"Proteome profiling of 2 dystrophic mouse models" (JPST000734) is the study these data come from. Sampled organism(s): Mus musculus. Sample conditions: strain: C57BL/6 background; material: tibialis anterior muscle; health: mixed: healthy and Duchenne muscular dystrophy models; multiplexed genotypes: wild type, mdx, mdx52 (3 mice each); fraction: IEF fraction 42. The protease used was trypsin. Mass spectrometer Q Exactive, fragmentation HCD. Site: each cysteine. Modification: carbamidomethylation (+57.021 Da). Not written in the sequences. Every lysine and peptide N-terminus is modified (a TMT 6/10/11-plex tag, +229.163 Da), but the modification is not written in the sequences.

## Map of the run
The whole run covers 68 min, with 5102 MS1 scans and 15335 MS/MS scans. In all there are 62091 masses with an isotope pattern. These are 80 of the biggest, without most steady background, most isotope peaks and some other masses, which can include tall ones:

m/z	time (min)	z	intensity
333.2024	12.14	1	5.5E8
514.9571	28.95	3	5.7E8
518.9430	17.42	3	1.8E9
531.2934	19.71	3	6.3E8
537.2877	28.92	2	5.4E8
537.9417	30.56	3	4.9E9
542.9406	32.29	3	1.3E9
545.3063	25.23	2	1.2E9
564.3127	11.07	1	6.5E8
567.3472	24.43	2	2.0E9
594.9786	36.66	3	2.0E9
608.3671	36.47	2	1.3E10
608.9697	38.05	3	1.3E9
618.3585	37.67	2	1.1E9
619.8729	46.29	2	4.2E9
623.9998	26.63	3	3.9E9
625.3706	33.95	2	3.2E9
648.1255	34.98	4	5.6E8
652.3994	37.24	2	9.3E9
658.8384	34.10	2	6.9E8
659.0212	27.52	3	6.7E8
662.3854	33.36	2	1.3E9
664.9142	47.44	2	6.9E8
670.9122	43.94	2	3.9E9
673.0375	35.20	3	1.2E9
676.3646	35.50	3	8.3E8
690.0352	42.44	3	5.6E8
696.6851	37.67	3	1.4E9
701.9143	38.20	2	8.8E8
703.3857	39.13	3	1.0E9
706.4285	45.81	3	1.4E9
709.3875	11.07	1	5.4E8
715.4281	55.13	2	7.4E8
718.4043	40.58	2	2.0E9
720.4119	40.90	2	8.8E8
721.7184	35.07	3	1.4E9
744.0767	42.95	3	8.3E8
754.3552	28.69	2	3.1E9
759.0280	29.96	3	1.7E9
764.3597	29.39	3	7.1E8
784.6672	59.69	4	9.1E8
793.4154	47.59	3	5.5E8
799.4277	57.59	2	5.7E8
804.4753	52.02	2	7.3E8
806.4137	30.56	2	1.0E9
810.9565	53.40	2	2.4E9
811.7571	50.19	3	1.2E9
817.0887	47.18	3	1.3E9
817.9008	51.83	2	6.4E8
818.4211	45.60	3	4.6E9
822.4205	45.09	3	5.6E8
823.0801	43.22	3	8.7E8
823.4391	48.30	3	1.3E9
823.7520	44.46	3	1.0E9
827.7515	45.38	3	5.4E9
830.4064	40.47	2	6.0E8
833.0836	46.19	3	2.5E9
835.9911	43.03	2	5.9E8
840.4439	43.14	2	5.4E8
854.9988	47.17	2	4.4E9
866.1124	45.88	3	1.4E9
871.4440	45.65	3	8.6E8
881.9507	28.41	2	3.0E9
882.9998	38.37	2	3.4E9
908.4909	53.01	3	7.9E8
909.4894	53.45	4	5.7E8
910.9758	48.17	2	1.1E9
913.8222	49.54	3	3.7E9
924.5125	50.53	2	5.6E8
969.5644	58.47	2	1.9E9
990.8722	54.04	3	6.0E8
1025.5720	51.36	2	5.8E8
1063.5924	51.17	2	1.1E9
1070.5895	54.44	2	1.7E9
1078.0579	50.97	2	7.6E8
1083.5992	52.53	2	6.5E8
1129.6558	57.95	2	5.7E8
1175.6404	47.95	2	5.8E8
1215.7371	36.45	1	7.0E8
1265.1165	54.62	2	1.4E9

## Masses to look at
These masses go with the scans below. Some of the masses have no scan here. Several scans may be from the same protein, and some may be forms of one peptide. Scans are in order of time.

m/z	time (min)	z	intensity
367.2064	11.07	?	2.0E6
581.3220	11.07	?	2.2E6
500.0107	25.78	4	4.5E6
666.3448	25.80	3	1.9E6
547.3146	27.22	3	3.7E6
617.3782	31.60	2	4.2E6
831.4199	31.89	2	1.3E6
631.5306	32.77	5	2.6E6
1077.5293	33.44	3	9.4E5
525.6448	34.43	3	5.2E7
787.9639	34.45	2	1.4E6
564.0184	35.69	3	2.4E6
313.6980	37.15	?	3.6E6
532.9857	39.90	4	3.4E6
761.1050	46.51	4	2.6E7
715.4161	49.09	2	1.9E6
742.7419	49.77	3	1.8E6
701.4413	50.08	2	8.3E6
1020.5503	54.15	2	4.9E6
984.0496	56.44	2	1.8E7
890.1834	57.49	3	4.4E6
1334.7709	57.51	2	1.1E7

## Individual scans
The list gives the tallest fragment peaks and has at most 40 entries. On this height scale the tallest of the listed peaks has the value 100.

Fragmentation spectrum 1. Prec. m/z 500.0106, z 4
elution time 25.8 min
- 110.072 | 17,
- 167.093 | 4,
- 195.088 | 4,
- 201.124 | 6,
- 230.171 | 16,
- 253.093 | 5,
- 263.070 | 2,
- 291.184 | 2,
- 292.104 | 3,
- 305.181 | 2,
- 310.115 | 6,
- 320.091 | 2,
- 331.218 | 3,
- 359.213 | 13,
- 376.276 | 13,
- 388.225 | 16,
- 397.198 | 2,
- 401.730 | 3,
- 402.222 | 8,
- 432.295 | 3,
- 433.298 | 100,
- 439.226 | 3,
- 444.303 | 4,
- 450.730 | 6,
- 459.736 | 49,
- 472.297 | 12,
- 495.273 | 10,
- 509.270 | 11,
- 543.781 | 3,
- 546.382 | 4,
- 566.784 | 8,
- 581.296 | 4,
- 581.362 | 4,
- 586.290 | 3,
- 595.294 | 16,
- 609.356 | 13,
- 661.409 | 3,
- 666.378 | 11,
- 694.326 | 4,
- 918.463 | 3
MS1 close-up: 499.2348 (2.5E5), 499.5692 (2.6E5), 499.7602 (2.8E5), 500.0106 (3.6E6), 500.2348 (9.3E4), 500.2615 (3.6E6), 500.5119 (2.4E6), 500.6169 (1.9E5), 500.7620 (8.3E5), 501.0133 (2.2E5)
Leading candidate: EIHGHDVDGM(ox)DLGK (prob. 99%)
Assignments:
433.298 y2
459.736 b6 2+
110.072 immonium H
230.171 cleaved tag
595.294 b9 2+
359.213 b1
376.276 y1
609.356 b3
472.297 b2
509.270 b7 2+
666.378 b4
566.784 b8 2+
402.222 b5 2+
310.115 internal GHD
450.730 b6-H2O 2+
253.093 internal HD
581.362 a3
546.382 y3
167.093 internal HG-CO
195.088 internal HG
444.303 a2
586.290 b9-H2O 2+
661.409 y4
331.218 a1
918.463 b6
305.181 b3 2+
320.091 internal DGM(ox)
263.070 internal M(ox)D
397.198 b9 3+

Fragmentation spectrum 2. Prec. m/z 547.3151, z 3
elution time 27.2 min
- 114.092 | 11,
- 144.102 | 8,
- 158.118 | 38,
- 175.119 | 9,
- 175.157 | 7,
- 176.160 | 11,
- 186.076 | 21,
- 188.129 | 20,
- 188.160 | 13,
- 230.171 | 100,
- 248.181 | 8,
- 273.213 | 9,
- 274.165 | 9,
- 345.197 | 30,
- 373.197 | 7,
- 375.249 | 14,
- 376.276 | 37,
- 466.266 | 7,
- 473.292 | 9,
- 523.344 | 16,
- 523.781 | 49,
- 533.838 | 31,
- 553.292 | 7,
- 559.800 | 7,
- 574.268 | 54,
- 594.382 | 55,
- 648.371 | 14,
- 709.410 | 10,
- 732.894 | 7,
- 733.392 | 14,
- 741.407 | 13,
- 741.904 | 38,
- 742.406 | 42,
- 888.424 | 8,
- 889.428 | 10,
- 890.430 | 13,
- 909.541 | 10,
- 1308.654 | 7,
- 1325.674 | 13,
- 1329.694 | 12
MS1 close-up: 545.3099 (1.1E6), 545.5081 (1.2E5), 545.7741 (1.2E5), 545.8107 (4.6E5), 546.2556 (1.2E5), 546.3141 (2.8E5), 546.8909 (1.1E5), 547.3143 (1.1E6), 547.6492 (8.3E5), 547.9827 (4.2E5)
Leading candidate: DNDKDAFK (prob. 99%)
Assignments:
230.171 cleaved tag
594.382 y3
574.268 b3
523.781 b5 2+
376.276 y1
533.838 y5 2+
345.197 b1
523.344 y2
648.371 y7 2+
709.410 y4
466.266 b4 2+

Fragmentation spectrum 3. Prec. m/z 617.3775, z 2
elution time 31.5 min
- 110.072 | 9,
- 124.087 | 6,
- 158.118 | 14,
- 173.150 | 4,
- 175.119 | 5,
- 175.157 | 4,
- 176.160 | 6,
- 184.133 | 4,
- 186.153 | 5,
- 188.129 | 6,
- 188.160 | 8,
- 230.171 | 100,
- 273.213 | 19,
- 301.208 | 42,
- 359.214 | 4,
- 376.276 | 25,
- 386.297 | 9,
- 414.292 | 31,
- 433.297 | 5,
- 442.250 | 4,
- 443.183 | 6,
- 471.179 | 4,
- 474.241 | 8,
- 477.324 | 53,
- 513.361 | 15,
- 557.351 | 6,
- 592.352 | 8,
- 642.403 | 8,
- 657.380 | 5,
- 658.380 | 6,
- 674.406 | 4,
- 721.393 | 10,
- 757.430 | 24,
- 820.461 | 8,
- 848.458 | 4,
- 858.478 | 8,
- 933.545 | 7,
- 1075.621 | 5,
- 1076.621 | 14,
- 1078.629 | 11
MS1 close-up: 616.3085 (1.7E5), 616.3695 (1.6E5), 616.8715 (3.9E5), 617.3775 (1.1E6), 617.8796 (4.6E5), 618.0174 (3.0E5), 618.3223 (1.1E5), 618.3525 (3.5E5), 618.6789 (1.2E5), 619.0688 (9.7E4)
Leading candidate: ALVEDTK (prob. 99%)
Assignments:
230.171 cleaved tag
477.324 y2
301.208 b1
414.292 b2
376.276 y1
757.430 b5
273.213 a1
513.361 b3
721.393 y4
386.297 a2
592.352 y3
642.403 b4
820.461 y5
858.478 b6
933.545 y6

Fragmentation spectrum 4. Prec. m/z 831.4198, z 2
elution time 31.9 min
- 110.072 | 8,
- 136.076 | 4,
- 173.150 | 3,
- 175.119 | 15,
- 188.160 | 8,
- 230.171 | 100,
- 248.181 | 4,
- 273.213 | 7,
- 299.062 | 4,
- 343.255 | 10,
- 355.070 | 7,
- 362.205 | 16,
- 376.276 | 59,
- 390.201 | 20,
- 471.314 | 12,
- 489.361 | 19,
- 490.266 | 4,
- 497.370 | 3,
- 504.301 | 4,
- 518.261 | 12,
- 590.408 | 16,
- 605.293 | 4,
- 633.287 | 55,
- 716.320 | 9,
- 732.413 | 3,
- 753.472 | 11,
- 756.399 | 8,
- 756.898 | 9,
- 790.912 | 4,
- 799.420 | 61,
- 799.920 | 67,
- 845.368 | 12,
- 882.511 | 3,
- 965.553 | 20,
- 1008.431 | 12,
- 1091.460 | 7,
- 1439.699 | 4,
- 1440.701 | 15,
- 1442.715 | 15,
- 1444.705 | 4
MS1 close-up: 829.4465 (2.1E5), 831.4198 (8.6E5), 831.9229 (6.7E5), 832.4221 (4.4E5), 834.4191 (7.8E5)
Leading candidate: CQDM(ox)EYTIK (prob. 99%)
Assignments:
230.171 cleaved tag
799.920 p-CH4SO 2+ isotope
799.420 p-CH4SO 2+
376.276 y1
633.287 b3
390.201 b1
965.553 y6-CH4SO
489.361 y2
590.408 y3
362.205 a1
518.261 b2
845.368 b5-CH4SO
1008.431 b6-CH4SO
753.472 y4
716.320 b4-CH4SO
490.266 a2
605.293 a3
136.076 immonium Y
882.511 y5

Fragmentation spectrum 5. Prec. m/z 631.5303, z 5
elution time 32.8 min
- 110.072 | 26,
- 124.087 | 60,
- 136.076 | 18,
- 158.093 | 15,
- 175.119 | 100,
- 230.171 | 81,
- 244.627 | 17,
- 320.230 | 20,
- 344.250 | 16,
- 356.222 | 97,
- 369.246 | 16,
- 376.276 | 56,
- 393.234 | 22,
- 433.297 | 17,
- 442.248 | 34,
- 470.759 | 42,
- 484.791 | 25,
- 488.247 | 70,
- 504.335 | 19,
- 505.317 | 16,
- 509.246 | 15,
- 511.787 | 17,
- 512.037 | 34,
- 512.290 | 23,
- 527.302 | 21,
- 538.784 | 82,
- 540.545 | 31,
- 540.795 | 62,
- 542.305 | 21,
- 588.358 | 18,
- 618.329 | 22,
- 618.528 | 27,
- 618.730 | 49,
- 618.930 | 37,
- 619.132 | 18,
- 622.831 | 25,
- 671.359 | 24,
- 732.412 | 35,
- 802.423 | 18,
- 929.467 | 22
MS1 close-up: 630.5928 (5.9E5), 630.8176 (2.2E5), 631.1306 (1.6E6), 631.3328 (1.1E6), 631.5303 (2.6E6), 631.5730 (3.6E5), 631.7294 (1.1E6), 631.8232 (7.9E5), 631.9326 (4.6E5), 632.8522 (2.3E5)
Leading candidate: RPIDSYDLPKREDDTSGM(ox)LPTDR at M+2 (prob. 55%) / RPIDSYDLP(ox)KREDDTSGMLPTDR at M+2 (prob. 5%)
These differ only in where the modification sits.
Assignments for the first candidate:
175.119 y1
356.222 b4 2+
538.784 b7 2+
230.171 cleaved tag
488.247 y4
618.730 p-CH4SO 5+ 2nd isotope
618.930 p-CH4SO 5+ 3rd isotope
618.528 p-CH4SO 5+ isotope
929.467 y9-CH4SO
618.329 p-CH4SO 5+
136.076 immonium Y
244.627 y4 2+
158.093 y1-NH3

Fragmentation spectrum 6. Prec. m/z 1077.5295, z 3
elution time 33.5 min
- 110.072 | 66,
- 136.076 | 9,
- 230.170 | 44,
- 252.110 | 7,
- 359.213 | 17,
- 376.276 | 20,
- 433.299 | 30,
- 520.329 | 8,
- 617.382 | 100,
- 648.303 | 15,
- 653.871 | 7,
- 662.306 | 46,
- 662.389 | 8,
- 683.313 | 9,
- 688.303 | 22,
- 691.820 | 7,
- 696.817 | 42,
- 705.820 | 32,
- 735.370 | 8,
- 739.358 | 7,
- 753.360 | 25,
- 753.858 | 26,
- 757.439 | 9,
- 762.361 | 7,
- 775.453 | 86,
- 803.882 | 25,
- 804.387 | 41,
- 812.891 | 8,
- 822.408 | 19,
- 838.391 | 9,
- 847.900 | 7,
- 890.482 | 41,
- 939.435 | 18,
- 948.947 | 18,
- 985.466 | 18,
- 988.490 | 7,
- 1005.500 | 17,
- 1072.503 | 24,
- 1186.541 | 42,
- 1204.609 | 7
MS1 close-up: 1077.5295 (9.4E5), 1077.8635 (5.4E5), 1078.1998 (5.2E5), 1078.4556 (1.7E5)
Leading candidate: ETSTSSYSNHSLTSTTLAQDN(deam)GTPSGK (prob. 99%)
Assignments:
617.382 y4
775.453 y6
110.072 immonium H
662.306 b10 2+
230.170 cleaved tag
696.817 b11-H2O 2+
1186.541 b9
804.387 b6-H2O
890.482 y7
705.820 b11 2+
433.299 y2
753.858 b12-NH3 2+
753.360 b12-H2O 2+
803.882 b13-H2O 2+
1072.503 b8
376.276 y1
822.408 b6
948.947 b16-NH3 2+
985.466 b7
1005.500 y8
359.213 b1
136.076 immonium Y
757.439 y6-H2O
520.329 y3
735.370 b5
812.891 b13 2+
1204.609 y10
847.900 b14-NH3 2+
252.110 internal NH
988.490 y8-NH3
762.361 b12 2+

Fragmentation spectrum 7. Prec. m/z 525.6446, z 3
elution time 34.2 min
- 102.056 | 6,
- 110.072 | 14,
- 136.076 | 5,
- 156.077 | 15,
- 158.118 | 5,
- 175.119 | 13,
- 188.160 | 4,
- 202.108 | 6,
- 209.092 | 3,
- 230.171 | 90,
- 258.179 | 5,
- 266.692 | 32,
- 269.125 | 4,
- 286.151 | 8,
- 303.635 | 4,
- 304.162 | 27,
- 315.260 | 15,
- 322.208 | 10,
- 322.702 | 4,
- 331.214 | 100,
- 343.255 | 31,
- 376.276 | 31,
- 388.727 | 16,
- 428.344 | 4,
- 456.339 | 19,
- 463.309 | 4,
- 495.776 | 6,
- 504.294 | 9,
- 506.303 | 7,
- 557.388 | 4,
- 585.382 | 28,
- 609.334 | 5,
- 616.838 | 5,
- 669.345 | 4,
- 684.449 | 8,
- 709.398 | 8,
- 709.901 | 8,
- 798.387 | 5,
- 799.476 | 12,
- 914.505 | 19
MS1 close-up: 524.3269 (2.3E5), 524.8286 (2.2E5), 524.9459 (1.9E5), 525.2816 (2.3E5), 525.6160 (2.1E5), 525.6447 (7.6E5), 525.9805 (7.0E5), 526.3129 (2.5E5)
Leading candidate: LIEVDDERK (prob. 99%)
Assignments:
331.214 y3 2+
230.171 cleaved tag
266.692 y2 2+
376.276 y1
343.255 b1
585.382 b3
914.505 b6
456.339 b2
388.727 y4 2+
315.260 a1
799.476 b5
322.208 y3-H2O 2+
286.151 internal ER
684.449 b4
102.056 immonium E
495.776 y6 2+
258.179 y2-NH3 2+
616.838 y8 2+
322.702 y3-NH3 2+
428.344 a2
557.388 a3

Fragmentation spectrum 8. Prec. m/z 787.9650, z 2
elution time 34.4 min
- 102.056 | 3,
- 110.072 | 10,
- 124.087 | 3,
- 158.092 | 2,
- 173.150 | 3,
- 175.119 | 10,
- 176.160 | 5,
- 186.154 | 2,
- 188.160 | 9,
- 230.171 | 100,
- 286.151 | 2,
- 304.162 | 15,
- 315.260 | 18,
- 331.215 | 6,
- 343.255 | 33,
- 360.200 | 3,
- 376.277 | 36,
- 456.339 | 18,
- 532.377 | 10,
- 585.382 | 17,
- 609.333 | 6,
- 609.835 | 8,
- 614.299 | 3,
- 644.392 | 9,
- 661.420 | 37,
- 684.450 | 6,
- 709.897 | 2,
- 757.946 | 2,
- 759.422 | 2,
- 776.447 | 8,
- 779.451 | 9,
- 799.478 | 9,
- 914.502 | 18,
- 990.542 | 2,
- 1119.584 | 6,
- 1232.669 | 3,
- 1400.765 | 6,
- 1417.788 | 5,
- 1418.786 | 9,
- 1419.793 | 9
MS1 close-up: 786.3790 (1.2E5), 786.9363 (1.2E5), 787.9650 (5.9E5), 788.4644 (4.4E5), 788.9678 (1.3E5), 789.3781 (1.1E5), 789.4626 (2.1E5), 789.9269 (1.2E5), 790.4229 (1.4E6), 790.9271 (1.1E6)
The same neutral mass as scan 7, in a different charge state and at about the same time. Recurring here: that scan's b1, b2, b3, b4, b5, b6 and y1.
Leading candidate: LIEVDDERK (prob. 99%)
Assignments:
230.171 cleaved tag
661.420 y3
376.277 y1
343.255 b1
456.339 b2
914.502 b6
315.260 a1
585.382 b3
532.377 y2
799.478 b5
644.392 y3-NH3
779.451 p-NH3 2+
776.447 y4
1119.584 y7
684.450 b4
1232.669 y8
102.056 immonium E
286.151 internal ER
990.542 y6
759.422 y4-NH3

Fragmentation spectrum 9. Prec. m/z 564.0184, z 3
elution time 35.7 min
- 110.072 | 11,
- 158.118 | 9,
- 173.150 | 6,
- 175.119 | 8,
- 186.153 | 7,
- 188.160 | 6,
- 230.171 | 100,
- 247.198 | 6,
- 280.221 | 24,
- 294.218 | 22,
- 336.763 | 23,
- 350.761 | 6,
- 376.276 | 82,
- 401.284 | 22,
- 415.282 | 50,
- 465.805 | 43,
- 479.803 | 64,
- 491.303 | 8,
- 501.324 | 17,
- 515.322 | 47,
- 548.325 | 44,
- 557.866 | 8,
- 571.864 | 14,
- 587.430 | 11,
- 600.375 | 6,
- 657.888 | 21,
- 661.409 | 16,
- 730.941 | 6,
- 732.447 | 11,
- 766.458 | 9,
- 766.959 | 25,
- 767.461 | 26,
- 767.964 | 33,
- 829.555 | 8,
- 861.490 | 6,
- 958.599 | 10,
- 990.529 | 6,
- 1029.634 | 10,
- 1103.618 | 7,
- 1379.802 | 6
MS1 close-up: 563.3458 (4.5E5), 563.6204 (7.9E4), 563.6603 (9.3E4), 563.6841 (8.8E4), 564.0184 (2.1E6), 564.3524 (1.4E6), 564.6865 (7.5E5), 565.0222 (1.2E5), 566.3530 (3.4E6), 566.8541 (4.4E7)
Leading candidate: KLEEAERK (prob. 90%)
Assignments:
230.171 cleaved tag
376.276 y1
479.803 b4 2+
415.282 b3 2+
515.322 b5 2+
294.218 b1 2+
657.888 b7 2+
587.430 b1
1029.634 b5
958.599 b4
829.555 b3
1103.618 y7
861.490 y5
350.761 b2 2+

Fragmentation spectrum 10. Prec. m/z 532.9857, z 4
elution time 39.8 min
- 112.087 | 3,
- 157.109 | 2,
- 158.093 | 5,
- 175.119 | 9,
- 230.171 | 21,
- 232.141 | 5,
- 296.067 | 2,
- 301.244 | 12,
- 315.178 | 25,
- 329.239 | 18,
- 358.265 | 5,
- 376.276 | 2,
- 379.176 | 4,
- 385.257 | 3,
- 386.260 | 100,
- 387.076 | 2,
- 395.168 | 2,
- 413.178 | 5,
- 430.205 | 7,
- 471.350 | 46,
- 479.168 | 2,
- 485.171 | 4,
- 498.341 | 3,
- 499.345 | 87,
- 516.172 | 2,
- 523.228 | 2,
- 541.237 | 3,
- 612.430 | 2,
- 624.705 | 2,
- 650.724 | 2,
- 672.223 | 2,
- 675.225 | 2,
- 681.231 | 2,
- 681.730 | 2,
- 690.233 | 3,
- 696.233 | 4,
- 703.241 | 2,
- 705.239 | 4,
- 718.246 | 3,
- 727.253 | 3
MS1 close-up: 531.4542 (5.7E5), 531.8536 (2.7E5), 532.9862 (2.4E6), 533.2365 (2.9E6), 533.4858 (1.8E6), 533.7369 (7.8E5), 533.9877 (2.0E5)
Leading candidate: VGLIGSCTNSSYEDM(ox)GR and a calcium ion in place of two protons (+37.947 Da), position not fixed by the fragments (prob. 40%)
Assignments:
386.260 b2
499.345 b3
471.350 a3
315.178 y3-CH4SO
230.171 cleaved tag
329.239 b1
301.244 a1
175.119 y1
430.205 y4-CH4SO
358.265 a2
158.093 y1-NH3
232.141 y2
379.176 y3
112.087 immonium R-NH3
157.109 y1-H2O
612.430 b4

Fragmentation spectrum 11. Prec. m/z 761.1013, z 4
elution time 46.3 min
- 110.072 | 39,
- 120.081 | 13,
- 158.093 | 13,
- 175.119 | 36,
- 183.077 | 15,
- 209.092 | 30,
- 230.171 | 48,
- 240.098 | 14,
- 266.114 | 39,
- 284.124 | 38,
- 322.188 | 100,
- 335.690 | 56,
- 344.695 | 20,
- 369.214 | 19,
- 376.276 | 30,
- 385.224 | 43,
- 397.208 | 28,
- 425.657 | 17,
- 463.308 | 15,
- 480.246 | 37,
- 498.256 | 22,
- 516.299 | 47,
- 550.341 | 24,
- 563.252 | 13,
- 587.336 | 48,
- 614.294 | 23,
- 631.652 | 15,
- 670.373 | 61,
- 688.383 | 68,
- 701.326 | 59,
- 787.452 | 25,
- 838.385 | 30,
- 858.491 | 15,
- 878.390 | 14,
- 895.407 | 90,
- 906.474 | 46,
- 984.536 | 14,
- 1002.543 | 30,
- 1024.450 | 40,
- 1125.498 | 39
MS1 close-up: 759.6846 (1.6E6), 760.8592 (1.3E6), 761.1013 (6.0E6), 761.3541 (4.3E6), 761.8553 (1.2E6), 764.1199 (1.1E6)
Leading candidate: unknown

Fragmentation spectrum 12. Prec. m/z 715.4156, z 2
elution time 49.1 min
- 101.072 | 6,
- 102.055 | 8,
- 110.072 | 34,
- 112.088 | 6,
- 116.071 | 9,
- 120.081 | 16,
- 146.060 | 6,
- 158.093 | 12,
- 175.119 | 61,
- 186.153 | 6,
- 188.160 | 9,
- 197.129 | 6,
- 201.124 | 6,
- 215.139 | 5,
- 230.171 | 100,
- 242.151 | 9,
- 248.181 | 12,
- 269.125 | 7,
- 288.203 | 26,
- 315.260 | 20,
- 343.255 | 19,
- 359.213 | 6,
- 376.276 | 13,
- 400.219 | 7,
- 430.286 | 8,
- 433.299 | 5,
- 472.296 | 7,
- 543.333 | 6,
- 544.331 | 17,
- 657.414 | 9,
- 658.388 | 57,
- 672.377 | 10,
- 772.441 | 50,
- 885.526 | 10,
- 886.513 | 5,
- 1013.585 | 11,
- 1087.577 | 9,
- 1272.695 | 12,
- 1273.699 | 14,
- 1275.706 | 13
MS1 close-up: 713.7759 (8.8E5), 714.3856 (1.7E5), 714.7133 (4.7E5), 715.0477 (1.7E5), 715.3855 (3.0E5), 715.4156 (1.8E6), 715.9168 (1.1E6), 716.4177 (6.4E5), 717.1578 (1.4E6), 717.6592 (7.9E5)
Leading candidate: LSNLDLQLER (prob. 99%)
Assignments:
230.171 cleaved tag
175.119 y1
658.388 y5
772.441 b5
315.260 a1
343.255 b1
544.331 b3
158.093 y1-NH3
1013.585 b7
885.526 b6
1087.577 y9
242.151 internal LQ
657.414 b4
102.055 immonium E
430.286 b2
400.219 y3-NH3
112.088 immonium R-NH3
101.072 immonium Q

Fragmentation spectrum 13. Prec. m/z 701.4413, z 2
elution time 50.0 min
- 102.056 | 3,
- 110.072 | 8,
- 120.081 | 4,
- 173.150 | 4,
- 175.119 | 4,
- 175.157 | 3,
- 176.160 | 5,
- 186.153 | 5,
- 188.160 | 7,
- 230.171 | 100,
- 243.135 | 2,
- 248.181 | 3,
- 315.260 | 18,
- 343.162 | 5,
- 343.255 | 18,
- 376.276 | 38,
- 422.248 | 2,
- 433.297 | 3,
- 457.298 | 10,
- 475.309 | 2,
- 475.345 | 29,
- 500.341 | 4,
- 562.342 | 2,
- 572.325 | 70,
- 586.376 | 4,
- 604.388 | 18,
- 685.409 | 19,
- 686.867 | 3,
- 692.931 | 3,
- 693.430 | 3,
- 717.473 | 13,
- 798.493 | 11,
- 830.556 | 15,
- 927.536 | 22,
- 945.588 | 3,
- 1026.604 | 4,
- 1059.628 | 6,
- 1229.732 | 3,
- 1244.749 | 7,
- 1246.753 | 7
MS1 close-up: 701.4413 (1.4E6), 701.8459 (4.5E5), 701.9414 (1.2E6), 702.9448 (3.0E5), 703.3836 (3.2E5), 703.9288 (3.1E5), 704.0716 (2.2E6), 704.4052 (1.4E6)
Leading candidate: INDIIEVK (prob. 99%)
Assignments:
230.171 cleaved tag
572.325 b3
376.276 y1
475.345 y2
927.536 b6
685.409 b4
343.255 b1
604.388 y3
315.260 a1
830.556 y5
717.473 y4
798.493 b5
457.298 b2
1059.628 y7
343.162 internal NDI
1026.604 b7
586.376 y3-H2O
693.430 p-NH3 2+ isotope
945.588 y6
692.931 p-NH3 2+
102.056 immonium E
243.135 internal IE

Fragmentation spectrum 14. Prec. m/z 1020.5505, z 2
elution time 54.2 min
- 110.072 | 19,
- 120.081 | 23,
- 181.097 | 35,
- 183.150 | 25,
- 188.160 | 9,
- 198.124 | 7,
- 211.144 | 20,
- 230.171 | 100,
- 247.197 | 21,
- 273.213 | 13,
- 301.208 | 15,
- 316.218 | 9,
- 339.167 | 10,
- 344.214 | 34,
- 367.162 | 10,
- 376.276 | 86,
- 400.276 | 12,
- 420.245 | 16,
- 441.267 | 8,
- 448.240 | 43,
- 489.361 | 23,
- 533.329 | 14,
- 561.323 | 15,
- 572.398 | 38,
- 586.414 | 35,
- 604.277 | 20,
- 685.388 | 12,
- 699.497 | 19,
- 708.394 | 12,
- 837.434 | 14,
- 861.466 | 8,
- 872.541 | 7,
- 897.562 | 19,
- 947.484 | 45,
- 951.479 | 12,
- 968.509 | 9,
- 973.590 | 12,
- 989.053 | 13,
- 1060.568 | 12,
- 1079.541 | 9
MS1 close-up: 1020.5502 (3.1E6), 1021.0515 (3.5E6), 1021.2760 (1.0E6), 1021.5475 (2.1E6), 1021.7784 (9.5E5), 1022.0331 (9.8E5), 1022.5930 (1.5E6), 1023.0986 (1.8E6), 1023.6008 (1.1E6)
Leading candidate: W(diox)LFENQPIDM(ox)IK (prob. 80%) / W(diox)LFENQP(ox)IDMIK (prob. 5%)
These differ only in where the modification sits.
Assignments for the first candidate:
230.171 cleaved tag
376.276 y1
448.240 b1
572.398 y3-CH4SO
489.361 y2
120.081 immonium F
897.562 y6-CH4SO
420.245 a1
561.323 b2
837.434 b4
533.329 a2
708.394 b3
951.479 b5
1079.541 b6

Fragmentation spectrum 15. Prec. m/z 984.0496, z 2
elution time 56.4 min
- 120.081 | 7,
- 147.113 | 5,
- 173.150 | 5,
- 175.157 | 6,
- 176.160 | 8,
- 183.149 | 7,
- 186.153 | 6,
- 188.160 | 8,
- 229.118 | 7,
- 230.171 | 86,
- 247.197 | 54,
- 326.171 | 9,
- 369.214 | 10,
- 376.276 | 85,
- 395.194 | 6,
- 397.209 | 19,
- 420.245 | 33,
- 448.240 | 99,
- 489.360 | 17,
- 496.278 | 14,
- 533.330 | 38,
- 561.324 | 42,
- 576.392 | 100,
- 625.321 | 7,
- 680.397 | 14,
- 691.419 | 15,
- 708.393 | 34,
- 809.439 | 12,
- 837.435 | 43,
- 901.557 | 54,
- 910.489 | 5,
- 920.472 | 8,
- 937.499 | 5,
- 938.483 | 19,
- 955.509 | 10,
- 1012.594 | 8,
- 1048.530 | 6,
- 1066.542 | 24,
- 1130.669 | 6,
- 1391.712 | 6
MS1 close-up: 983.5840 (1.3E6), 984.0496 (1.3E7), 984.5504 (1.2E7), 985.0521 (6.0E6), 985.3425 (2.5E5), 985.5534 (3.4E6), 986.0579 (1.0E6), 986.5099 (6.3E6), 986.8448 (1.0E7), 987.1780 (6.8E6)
Leading candidate: W(diox)LFETQPLDSIK (prob. 90%)
Assignments:
576.392 y3
448.240 b1
230.171 cleaved tag
376.276 y1
901.557 y6
837.435 b4
561.324 b2
533.330 a2
708.393 b3
420.245 a1
1066.542 b6
938.483 b5
489.360 y2
691.419 y4
680.397 a3
809.439 a4
326.171 internal PLD
920.472 b5-H2O
1012.594 y7-NH3
229.118 internal LD
120.081 immonium F
1391.712 b9
1048.530 b6-H2O
1130.669 y8
910.489 a5

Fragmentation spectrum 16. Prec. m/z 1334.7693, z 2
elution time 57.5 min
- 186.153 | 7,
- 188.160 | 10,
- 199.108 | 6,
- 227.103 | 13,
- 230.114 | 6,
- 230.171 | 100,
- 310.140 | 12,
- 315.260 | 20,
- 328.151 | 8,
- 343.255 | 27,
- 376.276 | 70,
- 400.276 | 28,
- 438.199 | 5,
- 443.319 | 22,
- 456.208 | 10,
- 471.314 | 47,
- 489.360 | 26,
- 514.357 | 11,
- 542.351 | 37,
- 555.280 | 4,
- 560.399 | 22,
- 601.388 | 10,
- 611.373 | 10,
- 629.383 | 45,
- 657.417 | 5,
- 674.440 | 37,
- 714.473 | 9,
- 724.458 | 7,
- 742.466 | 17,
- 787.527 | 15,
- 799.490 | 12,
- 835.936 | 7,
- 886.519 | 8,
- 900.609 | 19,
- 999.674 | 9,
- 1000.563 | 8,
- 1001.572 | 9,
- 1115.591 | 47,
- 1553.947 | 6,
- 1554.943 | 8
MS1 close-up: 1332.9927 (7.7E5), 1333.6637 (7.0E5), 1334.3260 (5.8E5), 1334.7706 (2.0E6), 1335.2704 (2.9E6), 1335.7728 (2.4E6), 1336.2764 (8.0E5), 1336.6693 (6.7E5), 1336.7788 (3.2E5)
Leading candidate: LGAASLGSNDPETQVVLINAIK (prob. 99%)
Assignments:
230.171 cleaved tag
376.276 y1
471.314 b3
1115.591 b10
629.383 b5
674.440 y4
542.351 b4
400.276 b2
343.255 b1
489.360 y2
443.319 a3
560.399 y3
315.260 a1
900.609 y6
742.466 b6
787.527 y5
227.103 internal PE
310.140 internal PET-H2O
799.490 b7
514.357 a4
611.373 b5-H2O
601.388 a5
456.208 internal PETQ
999.674 y7
1001.572 b9 isotope
714.473 a6
1000.563 b9
1554.943 y12 isotope
886.519 b8
328.151 internal PET
724.458 b6-H2O
1553.947 y12
199.108 internal PE-CO
230.114 internal TQ
657.417 y4-NH3
555.280 internal PETQV

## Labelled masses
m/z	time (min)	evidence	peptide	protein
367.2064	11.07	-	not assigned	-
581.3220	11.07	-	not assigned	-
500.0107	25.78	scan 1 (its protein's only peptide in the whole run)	EIHGHDVDGM(ox)DLGK	Myoz2 (rests on one peptide)
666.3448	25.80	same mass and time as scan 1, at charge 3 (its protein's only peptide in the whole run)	EIHGHDVDGM(ox)DLGK	Myoz2 (rests on one peptide)
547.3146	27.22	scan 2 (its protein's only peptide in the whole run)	DNDKDAFK	Ahctf1 (rests on one peptide)
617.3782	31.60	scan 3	ALVEDTK	Tln2
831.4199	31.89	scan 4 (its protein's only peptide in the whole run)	CQDM(ox)EYTIK	Amotl1 (rests on one peptide)
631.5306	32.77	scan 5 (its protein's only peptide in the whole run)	RPIDSYDLPKREDDTSGM(ox)LPTDR at M+2 (uncertain)	Lmo7, if the peptide is right (rests on one peptide)
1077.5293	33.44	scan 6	ETSTSSYSNHSLTSTTLAQDN(deam)GTPSGK	Xirp2
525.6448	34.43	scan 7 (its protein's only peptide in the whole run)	LIEVDDERK	Rps6 (rests on one peptide)
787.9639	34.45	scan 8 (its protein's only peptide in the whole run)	LIEVDDERK	Rps6 (rests on one peptide)
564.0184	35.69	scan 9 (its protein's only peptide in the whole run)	KLEEAERK	Mxi1 (rests on one peptide)
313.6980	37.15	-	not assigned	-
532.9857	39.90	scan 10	VGLIGSCTNSSYEDM(ox)GR with a calcium ion in place of two protons (+37.947 Da); the site is not settled (only a guess)	Aco2, if the peptide is right
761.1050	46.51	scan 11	not assigned	-
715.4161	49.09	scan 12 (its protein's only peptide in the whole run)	LSNLDLQLER	Gnptab (rests on one peptide)
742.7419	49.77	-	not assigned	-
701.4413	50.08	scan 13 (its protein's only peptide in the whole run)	INDIIEVK	Myo1d (rests on one peptide)
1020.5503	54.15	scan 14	W(diox)LFENQPIDM(ox)IK (site uncertain)	Xirp2
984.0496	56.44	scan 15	W(diox)LFETQPLDSIK	Xirp2
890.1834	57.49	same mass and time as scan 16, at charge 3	LGAASLGSNDPETQVVLINAIK	Tln2
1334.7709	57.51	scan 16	LGAASLGSNDPETQVVLINAIK	Tln2

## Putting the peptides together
- Scans 3 and 16: 2 peptides of Talin-2 (Tln2, Q71LX4). These scans cover residues 1937-1943 and 1976-1997 of its 2375 residues.
- Scans 6, 14 and 15: 3 peptides of Xin actin-binding repeat-containing protein 2 (Xirp2, Q4U4S6). These scans cover residues 193-219, 829-840 and 1013-1024 of its 3784 residues.